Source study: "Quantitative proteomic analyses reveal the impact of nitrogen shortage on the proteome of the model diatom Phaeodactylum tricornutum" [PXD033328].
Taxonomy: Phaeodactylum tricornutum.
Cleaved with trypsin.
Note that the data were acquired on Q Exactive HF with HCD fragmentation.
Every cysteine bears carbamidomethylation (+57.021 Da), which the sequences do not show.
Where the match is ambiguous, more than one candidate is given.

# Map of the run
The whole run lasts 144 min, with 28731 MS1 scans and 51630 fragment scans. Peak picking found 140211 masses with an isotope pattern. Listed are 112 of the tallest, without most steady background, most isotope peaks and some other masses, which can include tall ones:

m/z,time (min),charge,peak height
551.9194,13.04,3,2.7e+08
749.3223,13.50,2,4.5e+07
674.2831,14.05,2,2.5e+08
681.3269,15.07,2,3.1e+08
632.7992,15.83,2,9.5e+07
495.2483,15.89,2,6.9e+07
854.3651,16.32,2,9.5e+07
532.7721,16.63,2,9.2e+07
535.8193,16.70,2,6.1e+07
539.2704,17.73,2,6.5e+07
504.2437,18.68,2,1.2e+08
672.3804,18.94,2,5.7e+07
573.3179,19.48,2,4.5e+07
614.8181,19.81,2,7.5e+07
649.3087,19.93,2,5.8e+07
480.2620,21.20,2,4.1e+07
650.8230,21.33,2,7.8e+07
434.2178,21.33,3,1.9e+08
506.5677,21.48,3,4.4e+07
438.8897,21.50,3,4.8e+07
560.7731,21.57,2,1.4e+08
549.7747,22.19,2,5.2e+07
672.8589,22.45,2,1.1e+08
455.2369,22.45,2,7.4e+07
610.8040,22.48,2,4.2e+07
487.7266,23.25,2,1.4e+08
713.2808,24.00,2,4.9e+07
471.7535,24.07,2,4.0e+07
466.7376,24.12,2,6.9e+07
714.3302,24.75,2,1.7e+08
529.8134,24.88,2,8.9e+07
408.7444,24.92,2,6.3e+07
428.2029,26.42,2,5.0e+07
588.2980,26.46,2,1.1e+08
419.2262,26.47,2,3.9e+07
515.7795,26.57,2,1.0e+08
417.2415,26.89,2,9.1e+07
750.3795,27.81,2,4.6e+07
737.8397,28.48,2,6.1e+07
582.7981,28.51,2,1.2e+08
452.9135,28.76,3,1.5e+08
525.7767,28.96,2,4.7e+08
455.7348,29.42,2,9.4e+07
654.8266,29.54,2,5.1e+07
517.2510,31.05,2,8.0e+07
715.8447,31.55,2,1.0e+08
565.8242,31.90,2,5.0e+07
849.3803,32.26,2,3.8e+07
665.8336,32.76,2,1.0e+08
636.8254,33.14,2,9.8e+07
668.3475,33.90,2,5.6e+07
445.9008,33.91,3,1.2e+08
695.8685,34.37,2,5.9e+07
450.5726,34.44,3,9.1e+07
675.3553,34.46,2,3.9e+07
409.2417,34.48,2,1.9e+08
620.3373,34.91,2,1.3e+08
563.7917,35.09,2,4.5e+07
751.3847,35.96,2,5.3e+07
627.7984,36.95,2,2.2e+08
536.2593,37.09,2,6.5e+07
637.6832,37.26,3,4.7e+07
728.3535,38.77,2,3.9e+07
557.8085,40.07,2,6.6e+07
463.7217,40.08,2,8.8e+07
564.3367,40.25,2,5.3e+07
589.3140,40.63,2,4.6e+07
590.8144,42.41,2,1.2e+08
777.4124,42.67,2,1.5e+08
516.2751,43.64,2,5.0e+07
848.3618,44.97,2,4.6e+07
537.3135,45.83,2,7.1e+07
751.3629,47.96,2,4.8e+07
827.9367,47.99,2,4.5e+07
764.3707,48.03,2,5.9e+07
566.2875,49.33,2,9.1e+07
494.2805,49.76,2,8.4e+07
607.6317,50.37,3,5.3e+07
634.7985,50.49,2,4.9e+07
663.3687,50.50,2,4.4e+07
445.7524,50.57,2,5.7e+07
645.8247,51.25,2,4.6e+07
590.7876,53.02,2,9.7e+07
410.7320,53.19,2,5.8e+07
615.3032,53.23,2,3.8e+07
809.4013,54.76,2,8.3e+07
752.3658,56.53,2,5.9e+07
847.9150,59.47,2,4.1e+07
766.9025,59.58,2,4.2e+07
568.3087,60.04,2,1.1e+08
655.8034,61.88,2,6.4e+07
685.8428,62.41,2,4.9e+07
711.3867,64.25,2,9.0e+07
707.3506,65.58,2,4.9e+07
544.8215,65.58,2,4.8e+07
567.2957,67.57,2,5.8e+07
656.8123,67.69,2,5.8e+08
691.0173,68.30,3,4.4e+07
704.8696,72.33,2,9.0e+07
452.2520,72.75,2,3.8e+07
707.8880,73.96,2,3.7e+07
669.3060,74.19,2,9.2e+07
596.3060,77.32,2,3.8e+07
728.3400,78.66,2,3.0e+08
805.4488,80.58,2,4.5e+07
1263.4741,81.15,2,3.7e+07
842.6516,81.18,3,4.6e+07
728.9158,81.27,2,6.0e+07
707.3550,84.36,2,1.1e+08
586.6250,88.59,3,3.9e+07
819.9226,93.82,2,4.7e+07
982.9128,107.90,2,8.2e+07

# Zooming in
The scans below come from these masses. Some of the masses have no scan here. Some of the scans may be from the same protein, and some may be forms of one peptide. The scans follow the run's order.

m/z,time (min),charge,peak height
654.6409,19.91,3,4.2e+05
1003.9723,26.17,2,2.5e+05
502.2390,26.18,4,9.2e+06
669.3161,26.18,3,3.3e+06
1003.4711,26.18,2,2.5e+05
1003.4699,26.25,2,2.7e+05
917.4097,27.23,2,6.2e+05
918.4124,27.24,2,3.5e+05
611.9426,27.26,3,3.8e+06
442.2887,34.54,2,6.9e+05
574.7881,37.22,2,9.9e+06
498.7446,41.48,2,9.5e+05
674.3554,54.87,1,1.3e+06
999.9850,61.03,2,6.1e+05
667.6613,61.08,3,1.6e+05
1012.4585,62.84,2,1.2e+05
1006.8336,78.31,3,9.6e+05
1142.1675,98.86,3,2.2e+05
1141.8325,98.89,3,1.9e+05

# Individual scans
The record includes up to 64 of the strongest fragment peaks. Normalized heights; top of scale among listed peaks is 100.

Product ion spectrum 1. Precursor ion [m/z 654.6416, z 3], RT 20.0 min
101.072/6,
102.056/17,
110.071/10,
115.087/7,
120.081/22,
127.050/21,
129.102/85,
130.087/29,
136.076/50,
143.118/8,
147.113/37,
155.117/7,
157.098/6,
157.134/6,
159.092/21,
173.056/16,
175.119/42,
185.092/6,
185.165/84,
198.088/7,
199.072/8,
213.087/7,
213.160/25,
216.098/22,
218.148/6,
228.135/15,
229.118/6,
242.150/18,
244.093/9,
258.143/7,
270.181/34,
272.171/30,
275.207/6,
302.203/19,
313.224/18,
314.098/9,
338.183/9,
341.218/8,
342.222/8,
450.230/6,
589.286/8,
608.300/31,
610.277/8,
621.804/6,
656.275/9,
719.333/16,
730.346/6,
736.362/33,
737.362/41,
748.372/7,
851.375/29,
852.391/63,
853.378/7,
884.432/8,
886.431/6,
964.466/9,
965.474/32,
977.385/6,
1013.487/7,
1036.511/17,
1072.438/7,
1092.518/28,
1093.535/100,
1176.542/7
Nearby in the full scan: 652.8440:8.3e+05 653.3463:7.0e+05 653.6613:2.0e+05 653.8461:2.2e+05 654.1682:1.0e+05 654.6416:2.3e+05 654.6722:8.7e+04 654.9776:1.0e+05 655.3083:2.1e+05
Rank 1: GDTNEVGIYEHEDEVKK
Certainty: high
From: Calcineurin-like phosphoesterase domain-containing protein (PHATRDRAFT_48680, B7G833)
Fragment annotation: 147.113 y1, 275.207 y2, 884.432 y7, 1013.487 y8, 1176.542 y9, 173.056 b2, 129.102 y1-H2O, 130.087 y1-NH3, 886.431 y15-H2O^2+, 102.056 imm. E, 110.071 imm. H, 136.076 imm. Y

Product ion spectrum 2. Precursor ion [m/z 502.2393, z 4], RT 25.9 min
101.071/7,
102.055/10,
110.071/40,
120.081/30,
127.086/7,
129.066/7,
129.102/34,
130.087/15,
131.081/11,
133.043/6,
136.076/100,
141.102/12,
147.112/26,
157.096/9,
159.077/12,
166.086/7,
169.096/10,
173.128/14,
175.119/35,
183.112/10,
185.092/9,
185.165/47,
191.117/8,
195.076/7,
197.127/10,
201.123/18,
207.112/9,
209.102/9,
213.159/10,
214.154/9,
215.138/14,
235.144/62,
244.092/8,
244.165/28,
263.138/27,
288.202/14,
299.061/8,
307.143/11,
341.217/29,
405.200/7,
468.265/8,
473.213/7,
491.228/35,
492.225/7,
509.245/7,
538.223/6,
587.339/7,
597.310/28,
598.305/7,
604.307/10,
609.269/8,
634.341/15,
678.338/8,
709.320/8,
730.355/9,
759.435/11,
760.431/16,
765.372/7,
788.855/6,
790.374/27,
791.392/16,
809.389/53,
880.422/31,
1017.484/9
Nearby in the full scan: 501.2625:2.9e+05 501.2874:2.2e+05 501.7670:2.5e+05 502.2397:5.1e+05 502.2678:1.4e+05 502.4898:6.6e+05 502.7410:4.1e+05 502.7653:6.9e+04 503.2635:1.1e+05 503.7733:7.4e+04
Rank 1: VYAPSAGDDLHAPDEGHVR
Certainty: high
From: Calcineurin-like phosphoesterase domain-containing protein (PHATRDRAFT_48680, B7G833)
Fragment annotation: 175.119 y1, 468.265 y4, 597.310 y5, 809.389 y7, 405.200 y7^2+, 880.422 y8, 1017.484 y9, 509.245 y9^2+, 709.320 y13^2+, 473.213 y13^3+, 263.138 b2, 235.144 a2, 101.071 int AG-CO, 129.066 int AG, 131.081 int SA-CO, 141.102 int AP-CO, 157.096 int PS-CO, 159.077 int SA, 169.096 int AP, 185.092 int PS, 209.102 int HA, 244.092 int AGD, 102.055 imm. E, 110.071 imm. H, 136.076 imm. Y

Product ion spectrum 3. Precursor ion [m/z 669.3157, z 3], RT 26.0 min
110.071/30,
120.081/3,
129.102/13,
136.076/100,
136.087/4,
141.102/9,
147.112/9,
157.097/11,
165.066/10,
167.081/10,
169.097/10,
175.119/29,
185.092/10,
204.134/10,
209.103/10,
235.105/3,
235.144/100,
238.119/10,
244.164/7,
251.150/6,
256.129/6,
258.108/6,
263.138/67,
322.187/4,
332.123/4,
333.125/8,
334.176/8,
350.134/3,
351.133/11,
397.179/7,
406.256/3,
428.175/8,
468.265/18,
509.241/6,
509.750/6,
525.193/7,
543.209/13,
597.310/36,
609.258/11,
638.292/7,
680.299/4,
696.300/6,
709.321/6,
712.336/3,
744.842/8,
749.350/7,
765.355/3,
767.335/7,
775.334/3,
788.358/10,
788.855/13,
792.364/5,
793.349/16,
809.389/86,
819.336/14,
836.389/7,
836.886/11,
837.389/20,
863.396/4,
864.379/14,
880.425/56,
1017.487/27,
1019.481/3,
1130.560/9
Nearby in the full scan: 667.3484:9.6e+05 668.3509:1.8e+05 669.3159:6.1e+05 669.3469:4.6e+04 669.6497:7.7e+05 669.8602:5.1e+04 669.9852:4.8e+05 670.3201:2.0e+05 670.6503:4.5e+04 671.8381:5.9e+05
The same neutral mass as scan 2, at another charge and at about the same time. The peaks in common include scan 2's y1, y4, y5, y7, y8, y9, y9^2+ and y13^2+.
Rank 1: VYAPSAGDDLHAPDEGHVR
Certainty: very high
From: Calcineurin-like phosphoesterase domain-containing protein (PHATRDRAFT_48680, B7G833)
Fragment annotation: 175.119 y1, 468.265 y4, 597.310 y5, 712.336 y6, 809.389 y7, 880.425 y8, 1017.487 y9, 509.241 y9^2+, 1130.560 y10, 709.321 y13^2+, 744.842 y14^2+, 788.358 y15^2+, 836.886 y16^2+, 263.138 b2, 334.176 b3, 792.364 y7-NH3, 863.396 y8-NH3, 235.144 a2, 141.102 int AP-CO, 157.097 int PS-CO, 167.081 int PS-H2O, 169.097 int AP, 185.092 int PS, 209.103 int HA, 235.105 int YA, 238.119 int APS-H2O, 251.150 int LH, 256.129 int APS, 322.187 int LHA, 428.175 int PSAGD, 110.071 imm. H, 136.076 imm. Y, 788.855 y15^2+ isotope, 837.389 y16^2+ isotope

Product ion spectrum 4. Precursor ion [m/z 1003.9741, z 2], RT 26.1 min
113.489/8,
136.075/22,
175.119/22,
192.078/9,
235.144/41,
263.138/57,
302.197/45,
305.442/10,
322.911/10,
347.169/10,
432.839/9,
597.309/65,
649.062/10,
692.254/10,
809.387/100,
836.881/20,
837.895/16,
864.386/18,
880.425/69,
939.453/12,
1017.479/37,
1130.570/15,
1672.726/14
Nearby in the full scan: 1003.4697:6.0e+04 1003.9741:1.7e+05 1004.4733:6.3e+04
Rank 1: VYAPSAGDDLHAPDEGHVR as its M+1 isotope
Certainty: high
From: Calcineurin-like phosphoesterase domain-containing protein (PHATRDRAFT_48680, B7G833)
Fragment annotation: 175.119 y1, 597.309 y5, 809.387 y7, 880.425 y8, 1017.479 y9, 1130.570 y10, 836.881 y16^2+, 263.138 b2, 235.144 a2, 136.075 imm. Y

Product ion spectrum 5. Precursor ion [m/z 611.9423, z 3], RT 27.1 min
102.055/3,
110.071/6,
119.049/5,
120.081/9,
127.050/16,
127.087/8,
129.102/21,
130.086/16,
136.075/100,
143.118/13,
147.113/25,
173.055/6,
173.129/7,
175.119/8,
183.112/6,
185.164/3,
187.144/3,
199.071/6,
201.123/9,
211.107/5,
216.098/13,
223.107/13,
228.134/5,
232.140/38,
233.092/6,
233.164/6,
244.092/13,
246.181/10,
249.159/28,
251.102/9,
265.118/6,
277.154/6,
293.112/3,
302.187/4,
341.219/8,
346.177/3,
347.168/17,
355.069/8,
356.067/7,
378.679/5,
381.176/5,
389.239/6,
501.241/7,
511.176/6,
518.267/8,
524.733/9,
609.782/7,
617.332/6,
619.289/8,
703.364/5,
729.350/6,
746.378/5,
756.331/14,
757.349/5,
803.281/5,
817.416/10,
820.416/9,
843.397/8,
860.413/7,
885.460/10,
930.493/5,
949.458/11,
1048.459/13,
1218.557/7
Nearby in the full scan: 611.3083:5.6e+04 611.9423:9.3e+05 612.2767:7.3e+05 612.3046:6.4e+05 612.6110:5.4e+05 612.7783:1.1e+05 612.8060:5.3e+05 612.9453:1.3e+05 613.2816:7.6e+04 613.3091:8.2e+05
Compared with scan 1, the neutral mass is about 128.10 Da lighter. Recurring here: scan 1's b2 and y1. Moved by the same mass: scan 1's y9 to 1048.459 (y8 here).
Rank 1: GDTNEVGIYEHEDEVK
Certainty: high
From: Calcineurin-like phosphoesterase domain-containing protein (PHATRDRAFT_48680, B7G833)
Fragment annotation: 147.113 y1, 246.181 y2, 619.289 y5, 378.679 y6^2+, 1048.459 y8, 524.733 y8^2+, 1218.557 y10, 609.782 y10^2+, 173.055 b2, 129.102 y1-H2O, 130.086 y1-NH3, 511.176 int EHED, 102.055 imm. E, 110.071 imm. H, 136.075 imm. Y

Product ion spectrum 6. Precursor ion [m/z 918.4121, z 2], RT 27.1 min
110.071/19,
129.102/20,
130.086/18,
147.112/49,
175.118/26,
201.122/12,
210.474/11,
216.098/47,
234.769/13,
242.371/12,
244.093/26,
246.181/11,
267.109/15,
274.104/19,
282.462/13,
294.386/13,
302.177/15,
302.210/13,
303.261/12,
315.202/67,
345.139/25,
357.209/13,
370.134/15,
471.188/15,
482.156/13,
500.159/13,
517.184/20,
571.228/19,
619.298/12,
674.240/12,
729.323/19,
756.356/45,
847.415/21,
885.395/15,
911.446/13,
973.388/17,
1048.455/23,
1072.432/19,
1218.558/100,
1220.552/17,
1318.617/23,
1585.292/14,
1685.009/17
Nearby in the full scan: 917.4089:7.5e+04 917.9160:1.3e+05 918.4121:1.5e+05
Rank 1: GDTNEVGIYEHEDEVK as its M+2 isotope
Certainty: very high
From: Calcineurin-like phosphoesterase domain-containing protein (PHATRDRAFT_48680, B7G833)
Fragment annotation: 147.112 y1, 246.181 y2, 619.298 y5, 756.356 y6, 885.395 y7, 1048.455 y8, 1218.558 y10, 274.104 b3, 517.184 b5, 129.102 y1-H2O, 130.086 y1-NH3, 357.209 y3-H2O, 370.134 b4-H2O, 500.159 b5-NH3, 345.139 int TNE, 110.071 imm. H

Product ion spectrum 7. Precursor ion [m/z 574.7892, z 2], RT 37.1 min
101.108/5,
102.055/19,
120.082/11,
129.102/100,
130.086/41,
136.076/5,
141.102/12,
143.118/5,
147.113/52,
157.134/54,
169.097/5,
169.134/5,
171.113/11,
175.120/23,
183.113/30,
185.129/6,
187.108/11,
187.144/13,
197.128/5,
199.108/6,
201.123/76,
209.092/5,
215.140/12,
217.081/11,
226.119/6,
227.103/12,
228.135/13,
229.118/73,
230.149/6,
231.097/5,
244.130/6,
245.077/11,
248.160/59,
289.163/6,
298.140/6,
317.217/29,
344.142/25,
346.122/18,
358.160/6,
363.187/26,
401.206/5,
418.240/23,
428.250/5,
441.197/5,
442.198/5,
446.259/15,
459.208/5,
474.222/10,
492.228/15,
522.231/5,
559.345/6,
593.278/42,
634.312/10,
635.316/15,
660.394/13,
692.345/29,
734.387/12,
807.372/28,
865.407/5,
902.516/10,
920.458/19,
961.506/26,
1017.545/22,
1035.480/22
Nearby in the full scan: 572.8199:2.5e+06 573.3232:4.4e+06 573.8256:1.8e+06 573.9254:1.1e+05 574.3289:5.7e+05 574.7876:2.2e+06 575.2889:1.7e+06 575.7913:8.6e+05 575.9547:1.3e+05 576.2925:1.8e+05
Rank 1: IDLDVTEDTK
Certainty: very high
From: Calcineurin-like phosphoesterase domain-containing protein (PHATRDRAFT_48680, B7G833)
Fragment annotation: 147.113 y1, 248.160 y2, 363.187 y3, 492.228 y4, 593.278 y5, 692.345 y6, 807.372 y7, 920.458 y8, 1035.480 y9, 229.118 b2, 129.102 y1-H2O, 130.086 y1-NH3, 230.149 y2-H2O, 474.222 y4-H2O, 201.123 a2, 217.081 int DT, 231.097 int TE, 245.077 int ED, 346.122 int TED, 101.108 imm. K, 102.055 imm. E

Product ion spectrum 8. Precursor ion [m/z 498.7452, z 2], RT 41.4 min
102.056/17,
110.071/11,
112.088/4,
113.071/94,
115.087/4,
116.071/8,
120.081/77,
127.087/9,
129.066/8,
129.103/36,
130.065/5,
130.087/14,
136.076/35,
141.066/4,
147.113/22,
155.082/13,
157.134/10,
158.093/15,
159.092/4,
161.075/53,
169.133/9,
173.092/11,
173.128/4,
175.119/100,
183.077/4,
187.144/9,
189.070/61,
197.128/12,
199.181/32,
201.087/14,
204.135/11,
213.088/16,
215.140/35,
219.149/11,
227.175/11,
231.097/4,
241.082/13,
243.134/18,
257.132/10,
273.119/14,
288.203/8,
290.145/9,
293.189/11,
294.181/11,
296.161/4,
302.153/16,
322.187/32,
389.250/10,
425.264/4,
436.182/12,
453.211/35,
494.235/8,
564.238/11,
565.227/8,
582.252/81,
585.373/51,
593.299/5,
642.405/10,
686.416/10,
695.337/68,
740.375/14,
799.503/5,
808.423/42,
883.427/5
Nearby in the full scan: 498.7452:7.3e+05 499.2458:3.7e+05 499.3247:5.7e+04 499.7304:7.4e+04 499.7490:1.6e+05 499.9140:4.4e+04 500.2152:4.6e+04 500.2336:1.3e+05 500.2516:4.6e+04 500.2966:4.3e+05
Rank 1: GMLIEYDR
Certainty: very high
From: Calcineurin-like phosphoesterase domain-containing protein (PHATRDRAFT_48680, B7G833)
Fragment annotation: 175.119 y1, 290.145 y2, 453.211 y3, 582.252 y4, 695.337 y5, 808.423 y6, 189.070 b2, 302.153 b3, 158.093 y1-NH3, 273.119 y2-NH3, 436.182 y3-NH3, 564.238 y4-H2O, 565.227 y4-NH3, 161.075 a2, 199.181 int LI-CO, 215.140 int IE-CO, 227.175 int LI, 243.134 int IE, 102.056 imm. E, 112.088 imm. R-NH3, 136.076 imm. Y

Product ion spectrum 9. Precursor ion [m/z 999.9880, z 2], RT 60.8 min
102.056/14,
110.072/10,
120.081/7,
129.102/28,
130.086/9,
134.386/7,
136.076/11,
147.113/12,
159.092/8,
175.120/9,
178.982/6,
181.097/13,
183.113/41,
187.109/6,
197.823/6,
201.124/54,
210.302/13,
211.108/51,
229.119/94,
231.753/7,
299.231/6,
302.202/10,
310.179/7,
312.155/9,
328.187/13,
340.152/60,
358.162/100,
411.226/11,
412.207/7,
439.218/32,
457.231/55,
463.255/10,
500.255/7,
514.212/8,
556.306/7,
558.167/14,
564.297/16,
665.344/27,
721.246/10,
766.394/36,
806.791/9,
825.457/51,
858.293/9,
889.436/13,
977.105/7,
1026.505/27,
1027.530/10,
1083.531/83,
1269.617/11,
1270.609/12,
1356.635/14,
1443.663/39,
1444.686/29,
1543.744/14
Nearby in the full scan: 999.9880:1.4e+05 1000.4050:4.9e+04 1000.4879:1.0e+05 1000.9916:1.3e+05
Rank 1: EVEVVSSWGPYTTTSGTAK
Certainty: very high
From: Calcineurin-like phosphoesterase domain-containing protein (PHATRDRAFT_48680, B7G833)
Fragment annotation: 147.113 y1, 463.255 y5, 564.297 y6, 665.344 y7, 766.394 y8, 1026.505 y10, 1083.531 y11, 1269.617 y12, 1356.635 y13, 1443.663 y14, 229.119 b2, 358.162 b3, 457.231 b4, 556.306 b5, 129.102 y1-H2O, 130.086 y1-NH3, 211.108 b2-H2O, 340.152 b3-H2O, 439.218 b4-H2O, 102.056 a1, 201.124 a2, 187.109 int VS, 310.179 int VEV-H2O, 328.187 int VEV, 136.076 imm. Y, 159.092 imm. W

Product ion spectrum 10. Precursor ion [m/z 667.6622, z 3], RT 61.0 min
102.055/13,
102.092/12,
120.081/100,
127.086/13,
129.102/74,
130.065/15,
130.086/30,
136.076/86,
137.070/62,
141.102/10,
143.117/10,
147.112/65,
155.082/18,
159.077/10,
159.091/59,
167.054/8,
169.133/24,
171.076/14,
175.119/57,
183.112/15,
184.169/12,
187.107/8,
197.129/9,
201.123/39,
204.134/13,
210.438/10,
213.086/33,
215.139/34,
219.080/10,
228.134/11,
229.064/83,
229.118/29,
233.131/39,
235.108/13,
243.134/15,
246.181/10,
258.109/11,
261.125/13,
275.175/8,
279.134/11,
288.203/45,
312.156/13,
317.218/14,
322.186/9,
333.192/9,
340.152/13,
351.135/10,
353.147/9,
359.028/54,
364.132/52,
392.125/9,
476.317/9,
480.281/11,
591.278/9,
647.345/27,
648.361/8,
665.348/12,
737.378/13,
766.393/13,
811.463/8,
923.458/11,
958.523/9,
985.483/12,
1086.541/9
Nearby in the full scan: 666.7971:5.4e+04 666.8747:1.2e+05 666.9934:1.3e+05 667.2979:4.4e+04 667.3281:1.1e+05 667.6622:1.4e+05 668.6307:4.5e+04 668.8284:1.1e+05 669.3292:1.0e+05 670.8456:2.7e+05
Rank 1: EVEVVSSWGPYTTTSGTAK as its M+2 isotope
Certainty: low
From: Calcineurin-like phosphoesterase domain-containing protein (PHATRDRAFT_48680, B7G833), if the peptide is right
Fragment annotation: 147.112 y1, 665.348 y7, 766.393 y8, 229.118 b2, 129.102 y1-H2O, 130.086 y1-NH3, 647.345 y7-H2O, 340.152 b3-H2O, 102.055 a1, 201.123 a2, 136.076 imm. Y, 159.091 imm. W

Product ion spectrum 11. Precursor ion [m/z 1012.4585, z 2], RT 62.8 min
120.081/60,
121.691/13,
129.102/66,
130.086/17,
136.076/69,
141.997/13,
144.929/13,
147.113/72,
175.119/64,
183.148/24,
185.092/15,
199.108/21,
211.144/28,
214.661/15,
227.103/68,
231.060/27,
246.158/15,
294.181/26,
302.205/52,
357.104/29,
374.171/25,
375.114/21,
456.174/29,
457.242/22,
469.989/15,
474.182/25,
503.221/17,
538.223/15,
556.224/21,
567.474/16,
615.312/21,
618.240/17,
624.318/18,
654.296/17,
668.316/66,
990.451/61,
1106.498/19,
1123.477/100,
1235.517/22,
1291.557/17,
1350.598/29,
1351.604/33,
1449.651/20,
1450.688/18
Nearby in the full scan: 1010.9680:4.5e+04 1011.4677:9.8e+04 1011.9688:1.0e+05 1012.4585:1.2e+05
Rank 1: DDGSVVVVQPNEDGSYWR as its M+2 isotope
Certainty: moderate
Also possible: DDGSVVVVQ(+0.98)PNEDGSYWR as its M+1 isotope - very low
Deamidation and a 13C precursor both add about 1 Da.
From: Calcineurin-like phosphoesterase domain-containing protein (PHATRDRAFT_48680, B7G833)
Fragment annotation, assuming the first: 175.119 y1, 668.316 y5, 1123.477 y9, 1350.598 y11, 1449.651 y12, 231.060 b2, 375.114 b4, 474.182 b5, 357.104 b4-H2O, 456.174 b5-H2O, 654.296 b7-H2O, 136.076 imm. Y, 1351.604 y11 isotope

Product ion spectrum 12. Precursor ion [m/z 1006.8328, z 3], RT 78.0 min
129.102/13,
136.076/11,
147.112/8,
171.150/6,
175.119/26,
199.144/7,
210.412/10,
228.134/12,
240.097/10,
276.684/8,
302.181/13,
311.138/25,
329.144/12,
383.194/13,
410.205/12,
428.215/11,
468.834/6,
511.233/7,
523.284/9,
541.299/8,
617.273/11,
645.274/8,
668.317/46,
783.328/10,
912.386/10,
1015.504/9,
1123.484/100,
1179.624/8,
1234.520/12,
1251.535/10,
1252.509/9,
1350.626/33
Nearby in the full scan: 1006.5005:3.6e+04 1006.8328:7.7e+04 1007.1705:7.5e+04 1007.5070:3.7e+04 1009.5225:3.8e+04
Rank 1: EQAVILVDKDDGSVVVVQPNEDGSYWR as its M+1 isotope
Certainty: high
From: Calcineurin-like phosphoesterase domain-containing protein (PHATRDRAFT_48680, B7G833)
Fragment annotation: 175.119 y1, 668.317 y5, 912.386 y7, 1123.484 y9, 1251.535 y10, 329.144 b3, 428.215 b4, 541.299 b5, 1234.520 y10-NH3, 617.273 y10-H2O^2+, 240.097 b2-H2O, 311.138 b3-H2O, 410.205 b4-H2O, 523.284 b5-H2O, 171.150 int VV-CO, 199.144 int VV, 228.134 int VQ, 136.076 imm. Y

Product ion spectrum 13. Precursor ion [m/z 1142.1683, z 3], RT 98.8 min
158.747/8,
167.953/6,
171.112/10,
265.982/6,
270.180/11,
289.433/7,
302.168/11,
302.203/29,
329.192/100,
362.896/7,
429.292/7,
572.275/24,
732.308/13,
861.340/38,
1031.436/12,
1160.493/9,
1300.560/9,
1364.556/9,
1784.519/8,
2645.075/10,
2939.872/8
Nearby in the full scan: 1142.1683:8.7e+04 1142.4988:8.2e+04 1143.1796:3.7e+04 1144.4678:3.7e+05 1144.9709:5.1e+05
Rank 1: VAVIDSGLDDEECVISDELGM(+15.99)EGIECGGEPGR as its M+1 isotope
Certainty: high
From: Calcineurin-like phosphoesterase domain-containing protein (PHATRDRAFT_48680, B7G833)
Fragment annotation: 329.192 y3, 572.275 y6, 732.308 y7, 861.340 y8, 1160.493 y11, 1364.556 y13, 171.112 b2, 270.180 b3, 1300.560 y13-CH4SO

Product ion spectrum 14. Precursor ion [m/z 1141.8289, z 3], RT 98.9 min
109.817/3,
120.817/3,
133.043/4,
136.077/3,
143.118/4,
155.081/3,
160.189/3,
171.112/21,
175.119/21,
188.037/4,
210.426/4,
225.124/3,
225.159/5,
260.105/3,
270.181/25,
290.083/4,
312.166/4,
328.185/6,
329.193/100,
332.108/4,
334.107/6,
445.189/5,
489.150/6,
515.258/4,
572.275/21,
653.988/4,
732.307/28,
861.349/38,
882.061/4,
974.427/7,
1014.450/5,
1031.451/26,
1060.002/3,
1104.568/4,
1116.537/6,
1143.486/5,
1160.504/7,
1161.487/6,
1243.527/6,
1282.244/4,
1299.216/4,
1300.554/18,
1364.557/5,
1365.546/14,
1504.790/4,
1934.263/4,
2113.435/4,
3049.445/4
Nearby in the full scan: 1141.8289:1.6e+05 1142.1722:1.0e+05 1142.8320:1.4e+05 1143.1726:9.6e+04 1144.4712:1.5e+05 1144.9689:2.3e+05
Rank 1: VAVIDSGLDDEECVISDELGM(+15.99)EGIECGGEPGR
Certainty: high
From: Calcineurin-like phosphoesterase domain-containing protein (PHATRDRAFT_48680, B7G833)
Fragment annotation: 175.119 y1, 329.193 y3, 515.258 y5, 572.275 y6, 732.307 y7, 861.349 y8, 974.427 y9, 1031.451 y10, 1160.504 y11, 1364.557 y13, 171.112 b2, 270.181 b3, 312.166 y3-NH3, 1143.486 y11-NH3, 1243.527 y12-CH4SO, 1300.554 y13-CH4SO, 143.118 a2, 155.081 int PG, 260.105 int CV, 328.185 int VID, 332.108 int SDE, 334.107 int GM(+15.99)E, 445.189 int ISDE, 133.043 imm. C(cam)

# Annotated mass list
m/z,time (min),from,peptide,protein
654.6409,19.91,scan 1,GDTNEVGIYEHEDEVKK,Calcineurin-like phosphoesterase domain-containing protein (B7G833)
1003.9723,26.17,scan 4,VYAPSAGDDLHAPDEGHVR as its M+1 isotope,Calcineurin-like phosphoesterase domain-containing protein (B7G833)
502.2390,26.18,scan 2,VYAPSAGDDLHAPDEGHVR,Calcineurin-like phosphoesterase domain-containing protein (B7G833)
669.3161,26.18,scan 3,VYAPSAGDDLHAPDEGHVR,Calcineurin-like phosphoesterase domain-containing protein (B7G833)
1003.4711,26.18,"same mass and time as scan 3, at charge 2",VYAPSAGDDLHAPDEGHVR,Calcineurin-like phosphoesterase domain-containing protein (B7G833)
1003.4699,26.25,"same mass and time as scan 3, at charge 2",VYAPSAGDDLHAPDEGHVR,Calcineurin-like phosphoesterase domain-containing protein (B7G833)
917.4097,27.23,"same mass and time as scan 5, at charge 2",GDTNEVGIYEHEDEVK,Calcineurin-like phosphoesterase domain-containing protein (B7G833)
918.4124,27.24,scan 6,GDTNEVGIYEHEDEVK as its M+2 isotope,Calcineurin-like phosphoesterase domain-containing protein (B7G833)
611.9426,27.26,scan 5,GDTNEVGIYEHEDEVK,Calcineurin-like phosphoesterase domain-containing protein (B7G833)
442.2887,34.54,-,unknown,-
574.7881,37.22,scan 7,IDLDVTEDTK,Calcineurin-like phosphoesterase domain-containing protein (B7G833)
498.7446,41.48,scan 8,GMLIEYDR,Calcineurin-like phosphoesterase domain-containing protein (B7G833)
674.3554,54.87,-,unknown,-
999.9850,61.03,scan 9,EVEVVSSWGPYTTTSGTAK,Calcineurin-like phosphoesterase domain-containing protein (B7G833)
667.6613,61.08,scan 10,EVEVVSSWGPYTTTSGTAK as its M+2 isotope (uncertain),"Calcineurin-like phosphoesterase domain-containing protein (B7G833), if the peptide is right"
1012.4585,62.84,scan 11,DDGSVVVVQPNEDGSYWR as its M+2 isotope (uncertain),Calcineurin-like phosphoesterase domain-containing protein (B7G833)
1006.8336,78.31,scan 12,EQAVILVDKDDGSVVVVQPNEDGSYWR as its M+1 isotope,Calcineurin-like phosphoesterase domain-containing protein (B7G833)
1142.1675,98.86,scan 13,VAVIDSGLDDEECVISDELGM(+15.99)EGIECGGEPGR as its M+1 isotope,Calcineurin-like phosphoesterase domain-containing protein (B7G833)
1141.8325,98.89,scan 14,VAVIDSGLDDEECVISDELGM(+15.99)EGIECGGEPGR,Calcineurin-like phosphoesterase domain-containing protein (B7G833)

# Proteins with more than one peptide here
- Scans 1, 2, 3, 4, 5, 6, 7, 8, 9, 11, 12, 13 and 14: 9 peptides of Calcineurin-like phosphoesterase domain-containing protein (PHATRDRAFT_48680, B7G833). These scans cover residues 350-366, 373-391, 400-409, 425-432, 452-510 and 540-558 of its 571 residues. Scan 10 may belong here too.